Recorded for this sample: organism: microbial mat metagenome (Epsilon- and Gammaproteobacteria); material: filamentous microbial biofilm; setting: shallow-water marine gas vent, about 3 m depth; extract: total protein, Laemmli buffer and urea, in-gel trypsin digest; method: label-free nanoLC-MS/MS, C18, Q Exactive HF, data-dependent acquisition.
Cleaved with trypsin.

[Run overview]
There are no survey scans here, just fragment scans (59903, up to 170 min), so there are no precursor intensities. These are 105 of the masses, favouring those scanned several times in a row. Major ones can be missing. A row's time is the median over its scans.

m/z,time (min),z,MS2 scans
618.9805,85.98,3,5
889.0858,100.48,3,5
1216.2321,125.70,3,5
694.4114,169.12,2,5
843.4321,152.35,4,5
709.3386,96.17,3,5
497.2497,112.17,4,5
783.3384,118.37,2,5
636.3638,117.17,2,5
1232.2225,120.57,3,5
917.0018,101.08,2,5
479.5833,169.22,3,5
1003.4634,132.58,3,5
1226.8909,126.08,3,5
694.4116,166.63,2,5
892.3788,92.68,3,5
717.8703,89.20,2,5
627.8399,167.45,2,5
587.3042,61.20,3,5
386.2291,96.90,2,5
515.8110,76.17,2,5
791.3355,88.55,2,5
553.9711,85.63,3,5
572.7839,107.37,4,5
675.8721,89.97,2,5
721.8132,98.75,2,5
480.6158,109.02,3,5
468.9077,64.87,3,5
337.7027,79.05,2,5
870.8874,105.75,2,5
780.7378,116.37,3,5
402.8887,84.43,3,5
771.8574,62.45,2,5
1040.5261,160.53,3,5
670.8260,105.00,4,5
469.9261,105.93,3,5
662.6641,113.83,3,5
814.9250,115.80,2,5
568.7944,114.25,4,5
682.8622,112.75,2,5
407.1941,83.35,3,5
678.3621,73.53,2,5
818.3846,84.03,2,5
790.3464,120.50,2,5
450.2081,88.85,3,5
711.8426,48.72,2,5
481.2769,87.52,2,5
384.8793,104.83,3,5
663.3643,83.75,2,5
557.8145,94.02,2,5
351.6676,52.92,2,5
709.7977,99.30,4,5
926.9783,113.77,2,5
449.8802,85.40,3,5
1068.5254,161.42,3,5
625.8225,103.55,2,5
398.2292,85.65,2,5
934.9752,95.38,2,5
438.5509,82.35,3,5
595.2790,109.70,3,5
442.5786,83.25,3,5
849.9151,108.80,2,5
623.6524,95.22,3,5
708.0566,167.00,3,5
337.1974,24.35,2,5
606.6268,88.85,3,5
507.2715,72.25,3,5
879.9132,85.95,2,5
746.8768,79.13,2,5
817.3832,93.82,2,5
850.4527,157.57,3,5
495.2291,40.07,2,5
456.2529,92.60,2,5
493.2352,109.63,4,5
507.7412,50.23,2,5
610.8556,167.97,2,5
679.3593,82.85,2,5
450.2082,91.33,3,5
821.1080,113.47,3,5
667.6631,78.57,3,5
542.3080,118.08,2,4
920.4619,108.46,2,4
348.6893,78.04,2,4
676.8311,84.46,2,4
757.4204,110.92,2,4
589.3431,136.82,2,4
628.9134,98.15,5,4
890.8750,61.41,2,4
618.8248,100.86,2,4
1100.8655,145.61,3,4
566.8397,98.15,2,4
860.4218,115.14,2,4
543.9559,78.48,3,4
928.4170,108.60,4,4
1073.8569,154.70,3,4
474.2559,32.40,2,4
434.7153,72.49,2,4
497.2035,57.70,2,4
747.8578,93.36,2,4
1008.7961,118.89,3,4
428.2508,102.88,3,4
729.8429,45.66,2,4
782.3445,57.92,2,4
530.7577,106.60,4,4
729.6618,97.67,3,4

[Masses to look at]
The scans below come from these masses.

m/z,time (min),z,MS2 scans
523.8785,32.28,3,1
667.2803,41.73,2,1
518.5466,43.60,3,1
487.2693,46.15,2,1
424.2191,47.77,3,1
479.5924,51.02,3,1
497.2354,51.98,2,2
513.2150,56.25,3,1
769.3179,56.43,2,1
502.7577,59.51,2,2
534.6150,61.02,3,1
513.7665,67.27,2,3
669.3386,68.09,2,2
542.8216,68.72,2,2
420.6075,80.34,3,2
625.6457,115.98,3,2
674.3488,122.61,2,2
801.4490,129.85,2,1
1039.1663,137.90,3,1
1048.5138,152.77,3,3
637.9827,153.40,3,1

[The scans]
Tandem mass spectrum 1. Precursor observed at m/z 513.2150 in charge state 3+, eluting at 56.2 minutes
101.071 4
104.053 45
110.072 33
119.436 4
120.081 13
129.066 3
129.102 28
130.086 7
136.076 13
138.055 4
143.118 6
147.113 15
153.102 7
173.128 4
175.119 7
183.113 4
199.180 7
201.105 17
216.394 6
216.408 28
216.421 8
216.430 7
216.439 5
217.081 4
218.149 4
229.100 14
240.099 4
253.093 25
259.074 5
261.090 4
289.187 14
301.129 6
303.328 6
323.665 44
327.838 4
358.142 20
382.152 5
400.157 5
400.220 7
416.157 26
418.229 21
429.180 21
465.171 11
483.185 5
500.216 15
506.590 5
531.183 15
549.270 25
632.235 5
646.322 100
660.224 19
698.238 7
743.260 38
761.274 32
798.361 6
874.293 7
Suggested sequence: DYHDETMPMEAAK - 0.99
Annotation: 646.322 = y6 | 104.053 = Imm-M | 323.665 = y6 2+ | 743.260 = b6-H2O | 110.072 = Imm-H | 761.274 = b6 | 129.102 = y1-H2O | 416.157 = b3 | 549.270 = y5 | 253.093 = int(HD) | 429.180 = int(PMEA) | 418.229 = y4 | 358.142 = int(PME) | 660.224 = b5 | 201.105 = y4-NH3 2+ | 147.113 = y1 | 500.216 = int(PMEAA) | 531.183 = b4 | 289.187 = y3 | 229.100 = int(MP) | 136.076 = Imm-Y | 400.220 = y4-H2O | 130.086 = y1-NH3 | 301.129 = int(YH) | 483.185 = int(HDET) | 632.235 = a5 | 218.149 = y2 | 261.090 = int(ME)

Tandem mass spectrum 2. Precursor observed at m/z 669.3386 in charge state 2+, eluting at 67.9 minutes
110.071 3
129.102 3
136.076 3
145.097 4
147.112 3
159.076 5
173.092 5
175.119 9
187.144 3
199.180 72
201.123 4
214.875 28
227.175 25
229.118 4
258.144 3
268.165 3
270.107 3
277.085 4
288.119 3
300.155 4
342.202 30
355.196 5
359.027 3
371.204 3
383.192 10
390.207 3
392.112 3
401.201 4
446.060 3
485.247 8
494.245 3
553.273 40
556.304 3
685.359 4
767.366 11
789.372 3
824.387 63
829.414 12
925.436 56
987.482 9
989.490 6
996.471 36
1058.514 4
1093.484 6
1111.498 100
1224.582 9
Suggested sequence: ILDATGVDYNTR - 0.99
Annotation: 1111.498 = y10 | 199.180 = a2 | 824.387 = y7 | 925.436 = y8 | 553.273 = y4 | 996.471 = y9 | 342.202 = b3 | 227.175 = b2 | 767.366 = y6 | 175.119 = y1 | 1224.582 = y11 | 1093.484 = y10-H2O | 173.092 = int(AT) | 159.076 = int(TG) | 229.118 = int(LD) | 145.097 = int(AT-CO) | 201.123 = int(LD-CO) | 401.201 = int(LDAT) | 300.155 = int(LDA) | 270.107 = int(DAT-H2O) | 288.119 = int(DAT) | 390.207 = y3 | 258.144 = int(TGV) | 136.076 = Imm-Y

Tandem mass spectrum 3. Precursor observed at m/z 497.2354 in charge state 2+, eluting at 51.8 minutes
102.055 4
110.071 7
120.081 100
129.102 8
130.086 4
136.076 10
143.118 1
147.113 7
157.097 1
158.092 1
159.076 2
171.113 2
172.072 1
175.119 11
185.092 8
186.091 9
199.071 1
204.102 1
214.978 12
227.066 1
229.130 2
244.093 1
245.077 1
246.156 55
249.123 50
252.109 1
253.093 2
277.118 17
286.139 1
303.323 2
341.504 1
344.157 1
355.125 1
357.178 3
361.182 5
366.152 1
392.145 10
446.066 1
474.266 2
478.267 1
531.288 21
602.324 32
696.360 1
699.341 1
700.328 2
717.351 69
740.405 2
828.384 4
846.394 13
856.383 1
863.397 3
Suggested sequence: FEDAGLDAR - 0.99
Annotation: 120.081 = Imm-F | 717.351 = y7 | 246.156 = y2 | 249.123 = a2 | 602.324 = y6 | 531.288 = y5 | 277.118 = b2 | 846.394 = y8 | 175.119 = y1 | 392.145 = b3 | 361.182 = y3 | 102.055 = Imm-E | 828.384 = y8-H2O | 357.178 = int(DAGL) | 700.328 = y7-NH3 | 229.130 = y2-NH3 | 474.266 = y4 | 171.113 = int(GL) | 286.139 = int(GLD) | 245.077 = int(ED) | 158.092 = y1-NH3 | 227.066 = int(ED-H2O) | 244.093 = int(DAG) | 699.341 = y7-H2O | 344.157 = y3-NH3 | 143.118 = int(GL-CO)

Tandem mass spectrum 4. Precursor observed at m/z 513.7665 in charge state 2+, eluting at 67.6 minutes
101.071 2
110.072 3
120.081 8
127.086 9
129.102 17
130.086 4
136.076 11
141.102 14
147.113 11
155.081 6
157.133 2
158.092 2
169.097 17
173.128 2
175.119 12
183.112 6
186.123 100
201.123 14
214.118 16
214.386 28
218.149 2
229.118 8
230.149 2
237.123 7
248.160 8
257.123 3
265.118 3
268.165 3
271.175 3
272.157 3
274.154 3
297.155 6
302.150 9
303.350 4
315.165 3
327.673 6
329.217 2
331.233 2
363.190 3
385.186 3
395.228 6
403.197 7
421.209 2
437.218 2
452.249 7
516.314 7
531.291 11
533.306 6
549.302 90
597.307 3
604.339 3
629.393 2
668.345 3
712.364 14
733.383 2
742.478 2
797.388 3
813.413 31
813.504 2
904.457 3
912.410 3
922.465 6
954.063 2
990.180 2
Suggested sequence: NVTYPGFTK - 0.99
Annotation: 186.123 = a2 | 549.302 = y5 | 813.413 = y7 | 129.102 = y1-H2O | 214.118 = b2 | 712.364 = y6 | 201.123 = int(VT) | 136.076 = Imm-Y | 147.113 = y1 | 531.291 = y5-H2O | 127.086 = int(PG-CO) | 302.150 = int(PGF) | 248.160 = y2 | 120.081 = Imm-F | 237.123 = int(TY-CO) | 452.249 = y4 | 403.197 = int(PGFT) | 155.081 = int(PG) | 395.228 = y3 | 183.112 = int(VT-H2O) | 297.155 = b3-H2O | 130.086 = y1-NH3 | 265.118 = int(TY) | 315.165 = b3 | 173.128 = int(VT-CO) | 230.149 = y2-H2O

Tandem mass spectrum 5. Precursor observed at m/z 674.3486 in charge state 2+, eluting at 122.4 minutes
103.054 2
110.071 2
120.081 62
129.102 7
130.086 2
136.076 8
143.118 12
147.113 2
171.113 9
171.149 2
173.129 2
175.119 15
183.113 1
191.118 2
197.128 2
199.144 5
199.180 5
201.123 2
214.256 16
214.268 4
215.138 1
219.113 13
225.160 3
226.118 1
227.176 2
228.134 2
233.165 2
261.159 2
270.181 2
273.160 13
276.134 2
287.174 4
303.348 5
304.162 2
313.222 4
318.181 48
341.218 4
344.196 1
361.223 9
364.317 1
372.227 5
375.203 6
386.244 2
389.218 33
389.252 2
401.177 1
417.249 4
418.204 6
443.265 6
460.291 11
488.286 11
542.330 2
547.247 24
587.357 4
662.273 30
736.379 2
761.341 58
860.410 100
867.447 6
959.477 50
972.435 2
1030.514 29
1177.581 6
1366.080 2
Suggested sequence: GLFAVVVDENER - 0.99
Annotation: 860.410 = y7 | 120.081 = Imm-F | 761.341 = y6 | 959.477 = y8 | 318.181 = b3 | 389.218 = b4 | 662.273 = y5 | 1030.514 = y9 | 547.247 = y4 | 175.119 = y1 | 219.113 = int(FA) | 143.118 = a2 | 488.286 = b5 | 460.291 = a5 | 361.223 = a4 | 171.113 = b2 | 418.204 = y3 | 1177.581 = y10 | 199.144 = int(VV) | 417.249 = int(FAVV) | 587.357 = b6 | 191.118 = int(FA-CO) | 270.181 = int(AVV) | 261.159 = int(LF) | 171.149 = int(VV-CO) | 304.162 = y2 | 233.165 = int(LF-CO) | 401.177 = y3-NH3

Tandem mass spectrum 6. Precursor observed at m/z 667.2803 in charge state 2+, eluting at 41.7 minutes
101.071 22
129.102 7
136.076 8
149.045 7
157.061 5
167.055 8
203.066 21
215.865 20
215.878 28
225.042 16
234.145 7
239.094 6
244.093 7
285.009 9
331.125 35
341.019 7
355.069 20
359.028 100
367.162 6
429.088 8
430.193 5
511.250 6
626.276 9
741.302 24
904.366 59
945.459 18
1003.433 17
Suggested sequence: SDQVYDDGGYSK - 0.99
Annotation: 904.366 = y8 | 331.125 = b3 | 741.302 = y7 | 101.071 = Imm-Q | 203.066 = b2 | 1003.433 = y9 | 626.276 = y6 | 136.076 = Imm-Y | 234.145 = y2 | 129.102 = y1-H2O | 511.250 = y5 | 430.193 = b4

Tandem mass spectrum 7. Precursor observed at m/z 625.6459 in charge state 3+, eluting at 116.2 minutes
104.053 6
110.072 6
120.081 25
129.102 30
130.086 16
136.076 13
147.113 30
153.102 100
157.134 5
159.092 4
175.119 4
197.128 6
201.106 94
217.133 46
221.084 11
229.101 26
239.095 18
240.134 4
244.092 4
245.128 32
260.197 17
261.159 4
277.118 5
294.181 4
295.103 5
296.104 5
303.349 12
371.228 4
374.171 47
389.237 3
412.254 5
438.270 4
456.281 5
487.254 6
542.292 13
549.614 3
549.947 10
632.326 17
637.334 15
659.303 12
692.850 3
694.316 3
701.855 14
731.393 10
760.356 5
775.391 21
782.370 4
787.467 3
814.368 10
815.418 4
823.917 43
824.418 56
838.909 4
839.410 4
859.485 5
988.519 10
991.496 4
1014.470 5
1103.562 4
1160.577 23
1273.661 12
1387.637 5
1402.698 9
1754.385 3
Suggested sequence: PMPFELGDEKVNEEIK - 0.99
Annotation: 201.106 = a2 | 824.418 = y14 2+ M+1 | 374.171 = int(PFE) | 217.133 = int(PF-CO) | 823.917 = y14 2+ | 245.128 = int(PF) | 147.113 = y1 | 129.102 = y1-H2O | 229.101 = b2 | 120.081 = Imm-F | 1160.577 = y10 | 775.391 = y13 2+ | 632.326 = y5 | 260.197 = y2 | 130.086 = y1-NH3 | 637.334 = y11 2+ | 701.855 = y12 2+ | 1273.661 = y11 | 659.303 = int(PFELGD) | 731.393 = y6 | 1402.698 = y12 | 104.053 = Imm-M | 487.254 = int(PFEL) | 277.118 = int(FE) | 859.485 = y7 | 244.092 = int(NE) | 371.228 = y3-H2O | 1103.562 = y9 | 389.237 = y3 | 549.614 = y14 3+ | 692.850 = y12-H2O 2+

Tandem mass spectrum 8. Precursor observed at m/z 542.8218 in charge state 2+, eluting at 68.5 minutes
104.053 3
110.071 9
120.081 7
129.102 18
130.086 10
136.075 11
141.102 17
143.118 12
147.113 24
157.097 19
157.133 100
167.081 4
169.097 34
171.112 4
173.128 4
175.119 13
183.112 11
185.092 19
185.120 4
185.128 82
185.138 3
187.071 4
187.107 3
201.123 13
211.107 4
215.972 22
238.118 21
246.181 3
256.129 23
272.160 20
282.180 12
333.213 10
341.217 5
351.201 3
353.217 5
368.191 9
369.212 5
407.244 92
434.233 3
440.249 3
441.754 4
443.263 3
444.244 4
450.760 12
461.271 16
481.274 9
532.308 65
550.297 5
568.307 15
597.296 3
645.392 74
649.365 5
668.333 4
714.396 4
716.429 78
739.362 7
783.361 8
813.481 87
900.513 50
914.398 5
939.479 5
Suggested sequence: ALSPAIAQSVK - 0.99
Annotation: 157.133 = a2 | 407.244 = y8 2+ | 813.481 = y8 | 185.128 = b2 | 716.429 = y7 | 645.392 = y6 | 532.308 = y5 | 900.513 = y9 | 169.097 = int(PA) | 147.113 = y1 | 256.129 = int(SPA) | 238.118 = int(SPA-H2O) | 272.160 = b3 | 185.092 = int(SP) | 157.097 = int(SP-CO) | 129.102 = y1-H2O | 141.102 = int(PA-CO) | 461.271 = y4 | 568.307 = int(PAIAQS) | 201.123 = int(LS) | 450.760 = y9 2+ | 282.180 = int(PAI) | 183.112 = int(LS-H2O) | 333.213 = y3 | 130.086 = y1-NH3 | 481.274 = int(PAIAQ) | 369.212 = b4 | 353.217 = int(PAIA) | 341.217 = a4 | 441.754 = y9-H2O 2+ | 167.081 = int(SP-H2O) | 444.244 = y4-NH3 | 173.128 = int(LS-CO) | 246.181 = y2 | 351.201 = b4-H2O | 440.249 = b5 | 187.107 = int(SV) | 443.263 = y4-H2O

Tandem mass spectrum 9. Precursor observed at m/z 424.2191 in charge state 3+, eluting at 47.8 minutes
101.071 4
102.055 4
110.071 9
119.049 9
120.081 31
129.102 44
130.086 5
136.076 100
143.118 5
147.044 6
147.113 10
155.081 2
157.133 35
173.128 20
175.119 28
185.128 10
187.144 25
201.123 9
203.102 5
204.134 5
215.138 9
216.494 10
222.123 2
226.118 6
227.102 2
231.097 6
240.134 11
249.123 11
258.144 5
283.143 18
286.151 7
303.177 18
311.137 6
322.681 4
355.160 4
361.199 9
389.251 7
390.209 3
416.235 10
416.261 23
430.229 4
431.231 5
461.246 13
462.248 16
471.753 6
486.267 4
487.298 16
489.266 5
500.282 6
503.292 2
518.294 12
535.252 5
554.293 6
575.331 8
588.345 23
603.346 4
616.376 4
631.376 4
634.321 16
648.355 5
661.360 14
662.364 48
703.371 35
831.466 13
Suggested sequence: YFEKDTALQR - 0.99
Annotation: 136.076 = Imm-Y | 157.133 = int(AL-CO) | 703.371 = y6 | 120.081 = Imm-F | 175.119 = y1 | 588.345 = y5 | 416.261 = y3 | 283.143 = a2 | 303.177 = y2 | 487.298 = y4 | 831.466 = y7 | 240.134 = int(EK-H2O) | 185.128 = int(AL) | 416.235 = y7 2+ | 286.151 = y2-NH3 | 471.753 = y8-H2O 2+ | 554.293 = y9 2+ | 311.137 = b2 | 258.144 = int(EK) | 101.071 = Imm-Q | 102.055 = Imm-E

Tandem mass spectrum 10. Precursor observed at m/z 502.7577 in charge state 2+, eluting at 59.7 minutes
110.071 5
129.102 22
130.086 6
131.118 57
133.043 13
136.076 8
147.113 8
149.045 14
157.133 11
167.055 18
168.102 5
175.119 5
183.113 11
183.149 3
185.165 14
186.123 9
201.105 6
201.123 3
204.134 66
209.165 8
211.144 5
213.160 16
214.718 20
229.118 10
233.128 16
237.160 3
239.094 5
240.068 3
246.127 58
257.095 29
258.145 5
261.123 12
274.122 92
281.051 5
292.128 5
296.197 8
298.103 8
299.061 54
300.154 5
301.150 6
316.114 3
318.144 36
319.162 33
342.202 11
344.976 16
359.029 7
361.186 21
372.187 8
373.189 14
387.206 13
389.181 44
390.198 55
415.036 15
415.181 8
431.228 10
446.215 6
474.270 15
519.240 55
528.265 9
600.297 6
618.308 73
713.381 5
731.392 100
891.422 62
Suggested sequence: IC[Carbamidomethyl]LVEADGK - 0.80; alternatively LC[Carbamidomethyl]LVEADGK - 0.20
Annotation (best match): 731.392 = y7 | 274.122 = b2 | 618.308 = y6 | 204.134 = y2 | 891.422 = y8 | 246.127 = a2 | 519.240 = y5 | 390.198 = y4 | 319.162 = y3 | 129.102 = y1-H2O | 213.160 = int(LV) | 185.165 = int(LV-CO) | 373.189 = int(C[Carbamidomethyl]LV) | 133.043 = Imm-C(cam) | 387.206 = b3 | 342.202 = int(LVE) | 229.118 = int(VE) | 186.123 = y2-H2O | 147.113 = y1 | 415.181 = int(VEAD) | 298.103 = int(EAD-H2O) | 372.187 = y4-H2O | 301.150 = y3-H2O | 600.297 = y6-H2O | 130.086 = y1-NH3 | 446.215 = y8 2+ | 713.381 = y7-H2O | 300.154 = int(VEA) | 316.114 = int(EAD) | 201.123 = int(VE-CO)

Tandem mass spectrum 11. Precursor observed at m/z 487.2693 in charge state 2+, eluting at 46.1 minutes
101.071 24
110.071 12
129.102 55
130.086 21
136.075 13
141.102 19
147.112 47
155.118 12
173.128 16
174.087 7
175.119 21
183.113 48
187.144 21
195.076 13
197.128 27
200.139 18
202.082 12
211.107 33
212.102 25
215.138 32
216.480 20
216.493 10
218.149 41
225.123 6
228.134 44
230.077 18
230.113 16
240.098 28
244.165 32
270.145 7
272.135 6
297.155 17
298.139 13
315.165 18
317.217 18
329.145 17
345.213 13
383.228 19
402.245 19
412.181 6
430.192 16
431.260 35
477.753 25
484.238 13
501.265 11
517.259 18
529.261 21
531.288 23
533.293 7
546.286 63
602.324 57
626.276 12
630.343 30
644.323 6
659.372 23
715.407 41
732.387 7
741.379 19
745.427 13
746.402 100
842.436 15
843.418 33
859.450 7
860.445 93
Suggested sequence: INSIDNVAK - 0.98
Annotation: 746.402 = y7 | 860.445 = y8 | 546.286 = y5 | 129.102 = y1-H2O | 147.112 = y1 | 228.134 = b2 | 218.149 = y2 | 431.260 = y4 | 843.418 = y8-NH3 | 211.107 = b2-NH3 | 659.372 = y6 | 529.261 = y5-NH3 | 130.086 = y1-NH3 | 200.139 = a2 | 315.165 = b3 | 230.077 = int(DN) | 317.217 = y3 | 329.145 = int(DNV) | 297.155 = b3-H2O | 430.192 = int(NSID) | 842.436 = y8-H2O | 298.139 = b3-NH3 | 202.082 = int(NS) | 174.087 = int(NS-CO)

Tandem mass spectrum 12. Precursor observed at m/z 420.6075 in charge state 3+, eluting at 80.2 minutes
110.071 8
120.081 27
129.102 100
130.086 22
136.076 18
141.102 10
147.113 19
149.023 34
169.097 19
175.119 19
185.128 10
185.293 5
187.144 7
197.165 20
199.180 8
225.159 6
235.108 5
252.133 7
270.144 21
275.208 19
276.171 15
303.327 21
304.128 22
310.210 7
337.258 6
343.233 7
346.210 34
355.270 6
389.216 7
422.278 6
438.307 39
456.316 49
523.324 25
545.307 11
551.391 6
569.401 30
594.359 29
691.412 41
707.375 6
Suggested sequence: KLITIPATFKK - 0.75; alternatively KLLTIPATFKK - 0.25
Annotation (best match): 129.102 = y1-H2O | 456.316 = b4 | 691.412 = y6 | 438.307 = b4-H2O | 346.210 = y6 2+ | 569.401 = b5 | 594.359 = y5 | 120.081 = Imm-F | 523.324 = y4 | 130.086 = y1-NH3 | 270.144 = int(PAT) | 275.208 = y2 | 147.113 = y1 | 169.097 = int(PA) | 276.171 = int(FK) | 545.307 = int(PATFK) | 141.102 = int(PA-CO) | 252.133 = int(PAT-H2O) | 225.159 = b2-NH3 | 551.391 = b5-H2O | 422.278 = y3 | 337.258 = b3-H2O | 355.270 = b3

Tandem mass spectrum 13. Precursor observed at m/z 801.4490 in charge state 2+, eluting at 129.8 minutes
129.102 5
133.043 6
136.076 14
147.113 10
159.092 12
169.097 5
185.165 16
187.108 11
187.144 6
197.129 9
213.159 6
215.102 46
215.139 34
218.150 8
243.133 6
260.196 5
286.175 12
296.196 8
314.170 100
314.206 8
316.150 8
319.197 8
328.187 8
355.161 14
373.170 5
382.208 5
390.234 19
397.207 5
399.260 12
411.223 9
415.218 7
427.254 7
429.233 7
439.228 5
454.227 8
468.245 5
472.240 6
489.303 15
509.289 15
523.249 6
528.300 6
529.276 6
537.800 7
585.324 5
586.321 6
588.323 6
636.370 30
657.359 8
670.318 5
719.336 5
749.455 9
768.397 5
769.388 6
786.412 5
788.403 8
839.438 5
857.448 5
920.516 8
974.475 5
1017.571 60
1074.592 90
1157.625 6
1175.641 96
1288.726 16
Suggested sequence: VDVITGPGNIFVATAK - 0.99
Annotation: 314.170 = b3 | 1175.641 = y12 | 1074.592 = y11 | 1017.571 = y10 | 215.102 = b2 | 215.139 = int(IT) | 636.370 = y6 | 390.234 = y4 | 185.165 = int(VI-CO) | 1288.726 = y13 | 489.303 = y5 | 509.289 = y10 2+ | 286.175 = a3 | 399.260 = a4 | 187.108 = a2 | 147.113 = y1 | 197.129 = int(IT-H2O) | 749.455 = y7 | 218.150 = y2 | 296.196 = int(VIT-H2O) | 319.197 = y3 | 920.516 = y9 | 314.206 = int(VIT) | 328.187 = int(DVI) | 537.800 = y11 2+ | 427.254 = b4 | 429.233 = int(DVIT) | 213.159 = int(VI) | 588.323 = y12 2+ | 529.276 = int(PGNIF) | 1157.625 = y12-H2O | 528.300 = b5 | 187.144 = int(IT-CO) | 129.102 = y1-H2O | 382.208 = int(PGNI) | 585.324 = b6
Further peaks fit a co-eluting peptide: ELVEEHPMC[Carbamidomethyl]SGC[Carbamidomethyl]WMAYYIK/3 at m/z 801.68, with 243.133 = b2 | 260.196 = y2 | 586.321 = y4 | 657.359 = y5 | 788.403 = y6 | 974.475 = y7

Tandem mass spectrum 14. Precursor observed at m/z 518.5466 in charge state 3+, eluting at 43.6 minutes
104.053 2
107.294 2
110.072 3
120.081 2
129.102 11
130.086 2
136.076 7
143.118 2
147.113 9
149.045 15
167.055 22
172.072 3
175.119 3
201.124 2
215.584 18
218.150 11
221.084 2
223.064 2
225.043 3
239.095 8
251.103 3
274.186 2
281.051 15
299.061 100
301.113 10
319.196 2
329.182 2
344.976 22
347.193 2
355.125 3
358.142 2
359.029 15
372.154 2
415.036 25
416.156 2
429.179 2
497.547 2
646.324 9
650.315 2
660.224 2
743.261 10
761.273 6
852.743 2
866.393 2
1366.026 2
Relative to scan 1, this peptide measures about 15.99 Da heavier. Shared peaks include scan 1's b3, b5, b6, y1, y2 and y6.
Suggested sequence: DYHDETM[Oxidation]PMEAAK - 0.95
Annotation: 129.102 = y1-H2O | 218.150 = y2 | 743.261 = b6-H2O | 646.324 = y6 | 147.113 = y1 | 136.076 = Imm-Y | 761.273 = b6 | 110.072 = Imm-H | 251.103 = a2 | 130.086 = y1-NH3 | 416.156 = b3 | 104.053 = Imm-M | 201.124 = y2-NH3 | 660.224 = b5

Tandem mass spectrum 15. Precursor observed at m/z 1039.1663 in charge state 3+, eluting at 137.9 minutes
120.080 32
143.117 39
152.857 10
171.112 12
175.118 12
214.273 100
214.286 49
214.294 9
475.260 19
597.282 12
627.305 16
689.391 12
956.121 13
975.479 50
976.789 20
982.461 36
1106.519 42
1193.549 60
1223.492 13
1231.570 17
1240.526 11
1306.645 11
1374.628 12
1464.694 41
Suggested sequence: AVPTGTQNFM[Oxidation]EAFIQGTISMGNDTIGKDR - 0.90
Annotation: 1193.549 = y11 | 975.479 = y9 | 1106.519 = y10 | 1464.694 = y14 | 143.117 = a2 | 982.461 = y27 3+ | 120.080 = Imm-F | 475.260 = y4 | 597.282 = y11 2+ | 689.391 = y6 | 175.118 = y1 | 171.112 = b2 | 1306.645 = y12

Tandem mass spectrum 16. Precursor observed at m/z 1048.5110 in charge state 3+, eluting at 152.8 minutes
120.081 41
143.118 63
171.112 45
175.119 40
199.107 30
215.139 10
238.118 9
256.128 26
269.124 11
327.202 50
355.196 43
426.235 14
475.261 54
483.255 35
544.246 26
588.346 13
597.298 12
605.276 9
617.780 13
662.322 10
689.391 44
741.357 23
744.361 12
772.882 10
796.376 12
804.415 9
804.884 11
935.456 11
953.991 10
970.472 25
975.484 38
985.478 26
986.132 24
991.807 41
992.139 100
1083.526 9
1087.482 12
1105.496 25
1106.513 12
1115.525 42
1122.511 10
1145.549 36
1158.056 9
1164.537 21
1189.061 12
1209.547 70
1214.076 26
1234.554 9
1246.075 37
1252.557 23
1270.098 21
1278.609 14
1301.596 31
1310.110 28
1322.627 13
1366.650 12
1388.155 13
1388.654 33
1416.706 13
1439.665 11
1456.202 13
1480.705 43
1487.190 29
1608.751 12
Suggested sequence: unidentified

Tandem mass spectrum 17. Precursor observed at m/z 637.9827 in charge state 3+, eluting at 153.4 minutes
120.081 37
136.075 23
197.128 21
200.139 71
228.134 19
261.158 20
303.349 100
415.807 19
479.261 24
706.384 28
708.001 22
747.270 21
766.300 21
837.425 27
Suggested sequence: NIQ[Deamidated]YDMPVLMNIFANK - 0.65; alternatively N[Deamidated]IQYDMPVLMNIFANK - 0.20; alternatively another sequence or form - 0.15
Annotation (best match): 200.139 = a2 | 120.081 = Imm-F | 706.384 = y6 | 837.425 = y7 | 479.261 = y4 | 136.075 = Imm-Y | 197.128 = int(PV) | 766.300 = b6 | 261.158 = y2 | 228.134 = b2

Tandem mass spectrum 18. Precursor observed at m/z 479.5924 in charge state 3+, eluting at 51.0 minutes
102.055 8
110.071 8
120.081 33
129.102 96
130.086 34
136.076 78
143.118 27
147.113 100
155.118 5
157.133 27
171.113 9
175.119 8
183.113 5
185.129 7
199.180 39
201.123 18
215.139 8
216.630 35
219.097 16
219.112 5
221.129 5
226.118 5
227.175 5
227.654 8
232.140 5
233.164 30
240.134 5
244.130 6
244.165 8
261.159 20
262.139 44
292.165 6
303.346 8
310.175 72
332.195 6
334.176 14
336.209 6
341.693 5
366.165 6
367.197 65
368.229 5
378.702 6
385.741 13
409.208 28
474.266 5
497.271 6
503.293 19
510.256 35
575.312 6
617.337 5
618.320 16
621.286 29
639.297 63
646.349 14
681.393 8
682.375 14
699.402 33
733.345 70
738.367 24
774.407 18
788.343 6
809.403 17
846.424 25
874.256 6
Suggested sequence: KKEIEAVETFDK - 0.99
Annotation: 147.113 = y1 | 129.102 = b2 2+ | 639.297 = y5 | 262.139 = y2 | 510.256 = y4 | 130.086 = y1-NH3 | 120.081 = Imm-F | 699.402 = b6 | 621.286 = y5-H2O | 409.208 = y3 | 143.118 = int(AV-CO) | 738.367 = y6 | 809.403 = y7 | 682.375 = b6-NH3 | 171.113 = int(AV) | 681.393 = b6-H2O | 102.055 = Imm-E | 244.130 = y2-H2O | 368.229 = b3-H2O | 341.693 = b6-NH3 2+

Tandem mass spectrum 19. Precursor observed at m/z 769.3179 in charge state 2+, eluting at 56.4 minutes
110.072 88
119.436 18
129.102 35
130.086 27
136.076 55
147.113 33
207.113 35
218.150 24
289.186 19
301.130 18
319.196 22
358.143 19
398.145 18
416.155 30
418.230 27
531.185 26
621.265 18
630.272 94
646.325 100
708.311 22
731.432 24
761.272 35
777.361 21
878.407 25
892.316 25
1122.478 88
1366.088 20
Same neutral mass as scan 1, in a different charge state and at about the same time. The peaks in common include scan 1's b3, b4, b6, y1, y2, y3, y4 and y6.
Suggested sequence: DYHDETMPMEAAK - 0.99
Annotation: 646.325 = y6 | 630.272 = y11 2+ | 1122.478 = y10 | 110.072 = Imm-H | 136.076 = Imm-Y | 129.102 = y1-H2O | 761.272 = b6 | 147.113 = y1 | 416.155 = b3 | 418.230 = y4 | 130.086 = y1-NH3 | 531.185 = b4 | 892.316 = b7 | 878.407 = y8 | 218.150 = y2 | 777.361 = y7 | 289.186 = y3 | 358.143 = int(PME) | 621.265 = y11-H2O 2+ | 301.130 = int(YH) | 398.145 = b3-H2O

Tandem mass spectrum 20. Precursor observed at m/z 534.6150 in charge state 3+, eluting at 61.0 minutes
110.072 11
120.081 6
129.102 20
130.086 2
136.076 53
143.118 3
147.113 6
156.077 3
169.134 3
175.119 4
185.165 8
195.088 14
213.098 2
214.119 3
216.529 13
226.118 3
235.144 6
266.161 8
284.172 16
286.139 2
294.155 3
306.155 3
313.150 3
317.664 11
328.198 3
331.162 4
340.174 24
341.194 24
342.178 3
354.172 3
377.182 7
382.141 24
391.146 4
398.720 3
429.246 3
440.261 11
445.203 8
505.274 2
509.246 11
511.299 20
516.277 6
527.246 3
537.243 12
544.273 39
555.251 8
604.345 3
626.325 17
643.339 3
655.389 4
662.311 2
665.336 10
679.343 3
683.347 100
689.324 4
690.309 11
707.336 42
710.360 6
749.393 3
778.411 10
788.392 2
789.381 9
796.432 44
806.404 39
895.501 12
Suggested sequence: SDKNVYVIGDAVGHK - 0.99
Annotation: 683.347 = y7 | 136.076 = Imm-Y | 796.432 = y8 | 707.336 = b6 | 806.404 = b7 | 544.273 = b5 | 341.194 = y3 | 511.299 = y5 | 129.102 = y1-H2O | 626.325 = y6 | 284.172 = y2 | 195.088 = int(GH) | 895.501 = y9 | 440.261 = y4 | 690.309 = b6-NH3 | 110.072 = Imm-H | 665.336 = y7-H2O | 778.411 = a7 | 789.381 = b7-NH3 | 445.203 = b4 | 266.161 = y2-H2O | 377.182 = int(NVY) | 147.113 = y1 | 516.277 = a5 | 689.324 = b6-H2O | 331.162 = b3 | 294.155 = int(VGH) | 342.178 = y7 2+ | 214.119 = int(NV) | 527.246 = b5-NH3 | 749.393 = y14-NH3 2+ | 398.720 = y8 2+ | 354.172 = b6 2+ | 313.150 = b3-H2O | 679.343 = a6 | 130.086 = y1-NH3 | 788.392 = b7-H2O | 505.274 = int(KNVY) | 286.139 = int(IGD)

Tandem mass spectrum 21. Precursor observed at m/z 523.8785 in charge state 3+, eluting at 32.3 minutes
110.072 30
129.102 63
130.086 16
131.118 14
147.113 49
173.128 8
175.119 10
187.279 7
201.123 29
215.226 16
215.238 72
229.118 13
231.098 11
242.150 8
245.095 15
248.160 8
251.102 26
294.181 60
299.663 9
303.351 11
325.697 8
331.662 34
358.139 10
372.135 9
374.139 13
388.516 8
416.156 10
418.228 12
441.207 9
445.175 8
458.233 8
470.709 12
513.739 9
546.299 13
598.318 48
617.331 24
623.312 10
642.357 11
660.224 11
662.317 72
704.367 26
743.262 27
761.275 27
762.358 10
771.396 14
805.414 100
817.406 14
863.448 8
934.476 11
Compared with scan 14, the neutral mass is about 16.00 Da heavier. The peaks in common include scan 14's b3, b5, b6 and y1. Shifted by that mass: that scan's y6 to 662.317.
Suggested sequence: DYHDETM[Oxidation]PM[Oxidation]EAAK - 0.99
Annotation: 662.317 = y6 | 129.102 = y1-H2O | 147.113 = y1 | 598.318 = y6-CH4SO | 331.662 = y6 2+ | 110.072 = Imm-H | 201.123 = y2-NH3 | 761.275 = b6 | 743.262 = b6-H2O | 251.102 = a2 | 130.086 = y1-NH3 | 374.139 = int(PM[Oxidation]E) | 418.228 = y4 | 660.224 = b5 | 416.156 = b3 | 299.663 = y6-CH4SO 2+ | 372.135 = b6-H2O 2+ | 445.175 = int(PM[Oxidation]EA)

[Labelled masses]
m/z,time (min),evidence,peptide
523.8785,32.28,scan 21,DYHDETM[Oxidation]PM[Oxidation]EAAK
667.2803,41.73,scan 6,SDQVYDDGGYSK
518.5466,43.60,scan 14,DYHDETM[Oxidation]PMEAAK
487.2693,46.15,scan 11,INSIDNVAK
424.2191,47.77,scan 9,YFEKDTALQR
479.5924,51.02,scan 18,KKEIEAVETFDK
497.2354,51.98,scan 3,FEDAGLDAR
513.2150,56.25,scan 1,DYHDETMPMEAAK
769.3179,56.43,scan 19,DYHDETMPMEAAK
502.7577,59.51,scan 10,IC[Carbamidomethyl]LVEADGK (I or L uncertain)
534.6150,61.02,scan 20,SDKNVYVIGDAVGHK
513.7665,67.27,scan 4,NVTYPGFTK
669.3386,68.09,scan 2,ILDATGVDYNTR
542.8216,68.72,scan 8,ALSPAIAQSVK
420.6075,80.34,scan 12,KLITIPATFKK (I or L uncertain)
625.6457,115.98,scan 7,PMPFELGDEKVNEEIK
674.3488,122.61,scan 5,GLFAVVVDENER
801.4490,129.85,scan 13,VDVITGPGNIFVATAK
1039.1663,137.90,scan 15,AVPTGTQNFM[Oxidation]EAFIQGTISMGNDTIGKDR
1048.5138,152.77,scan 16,not assigned
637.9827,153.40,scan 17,NIQ[Deamidated]YDMPVLMNIFANK (uncertain)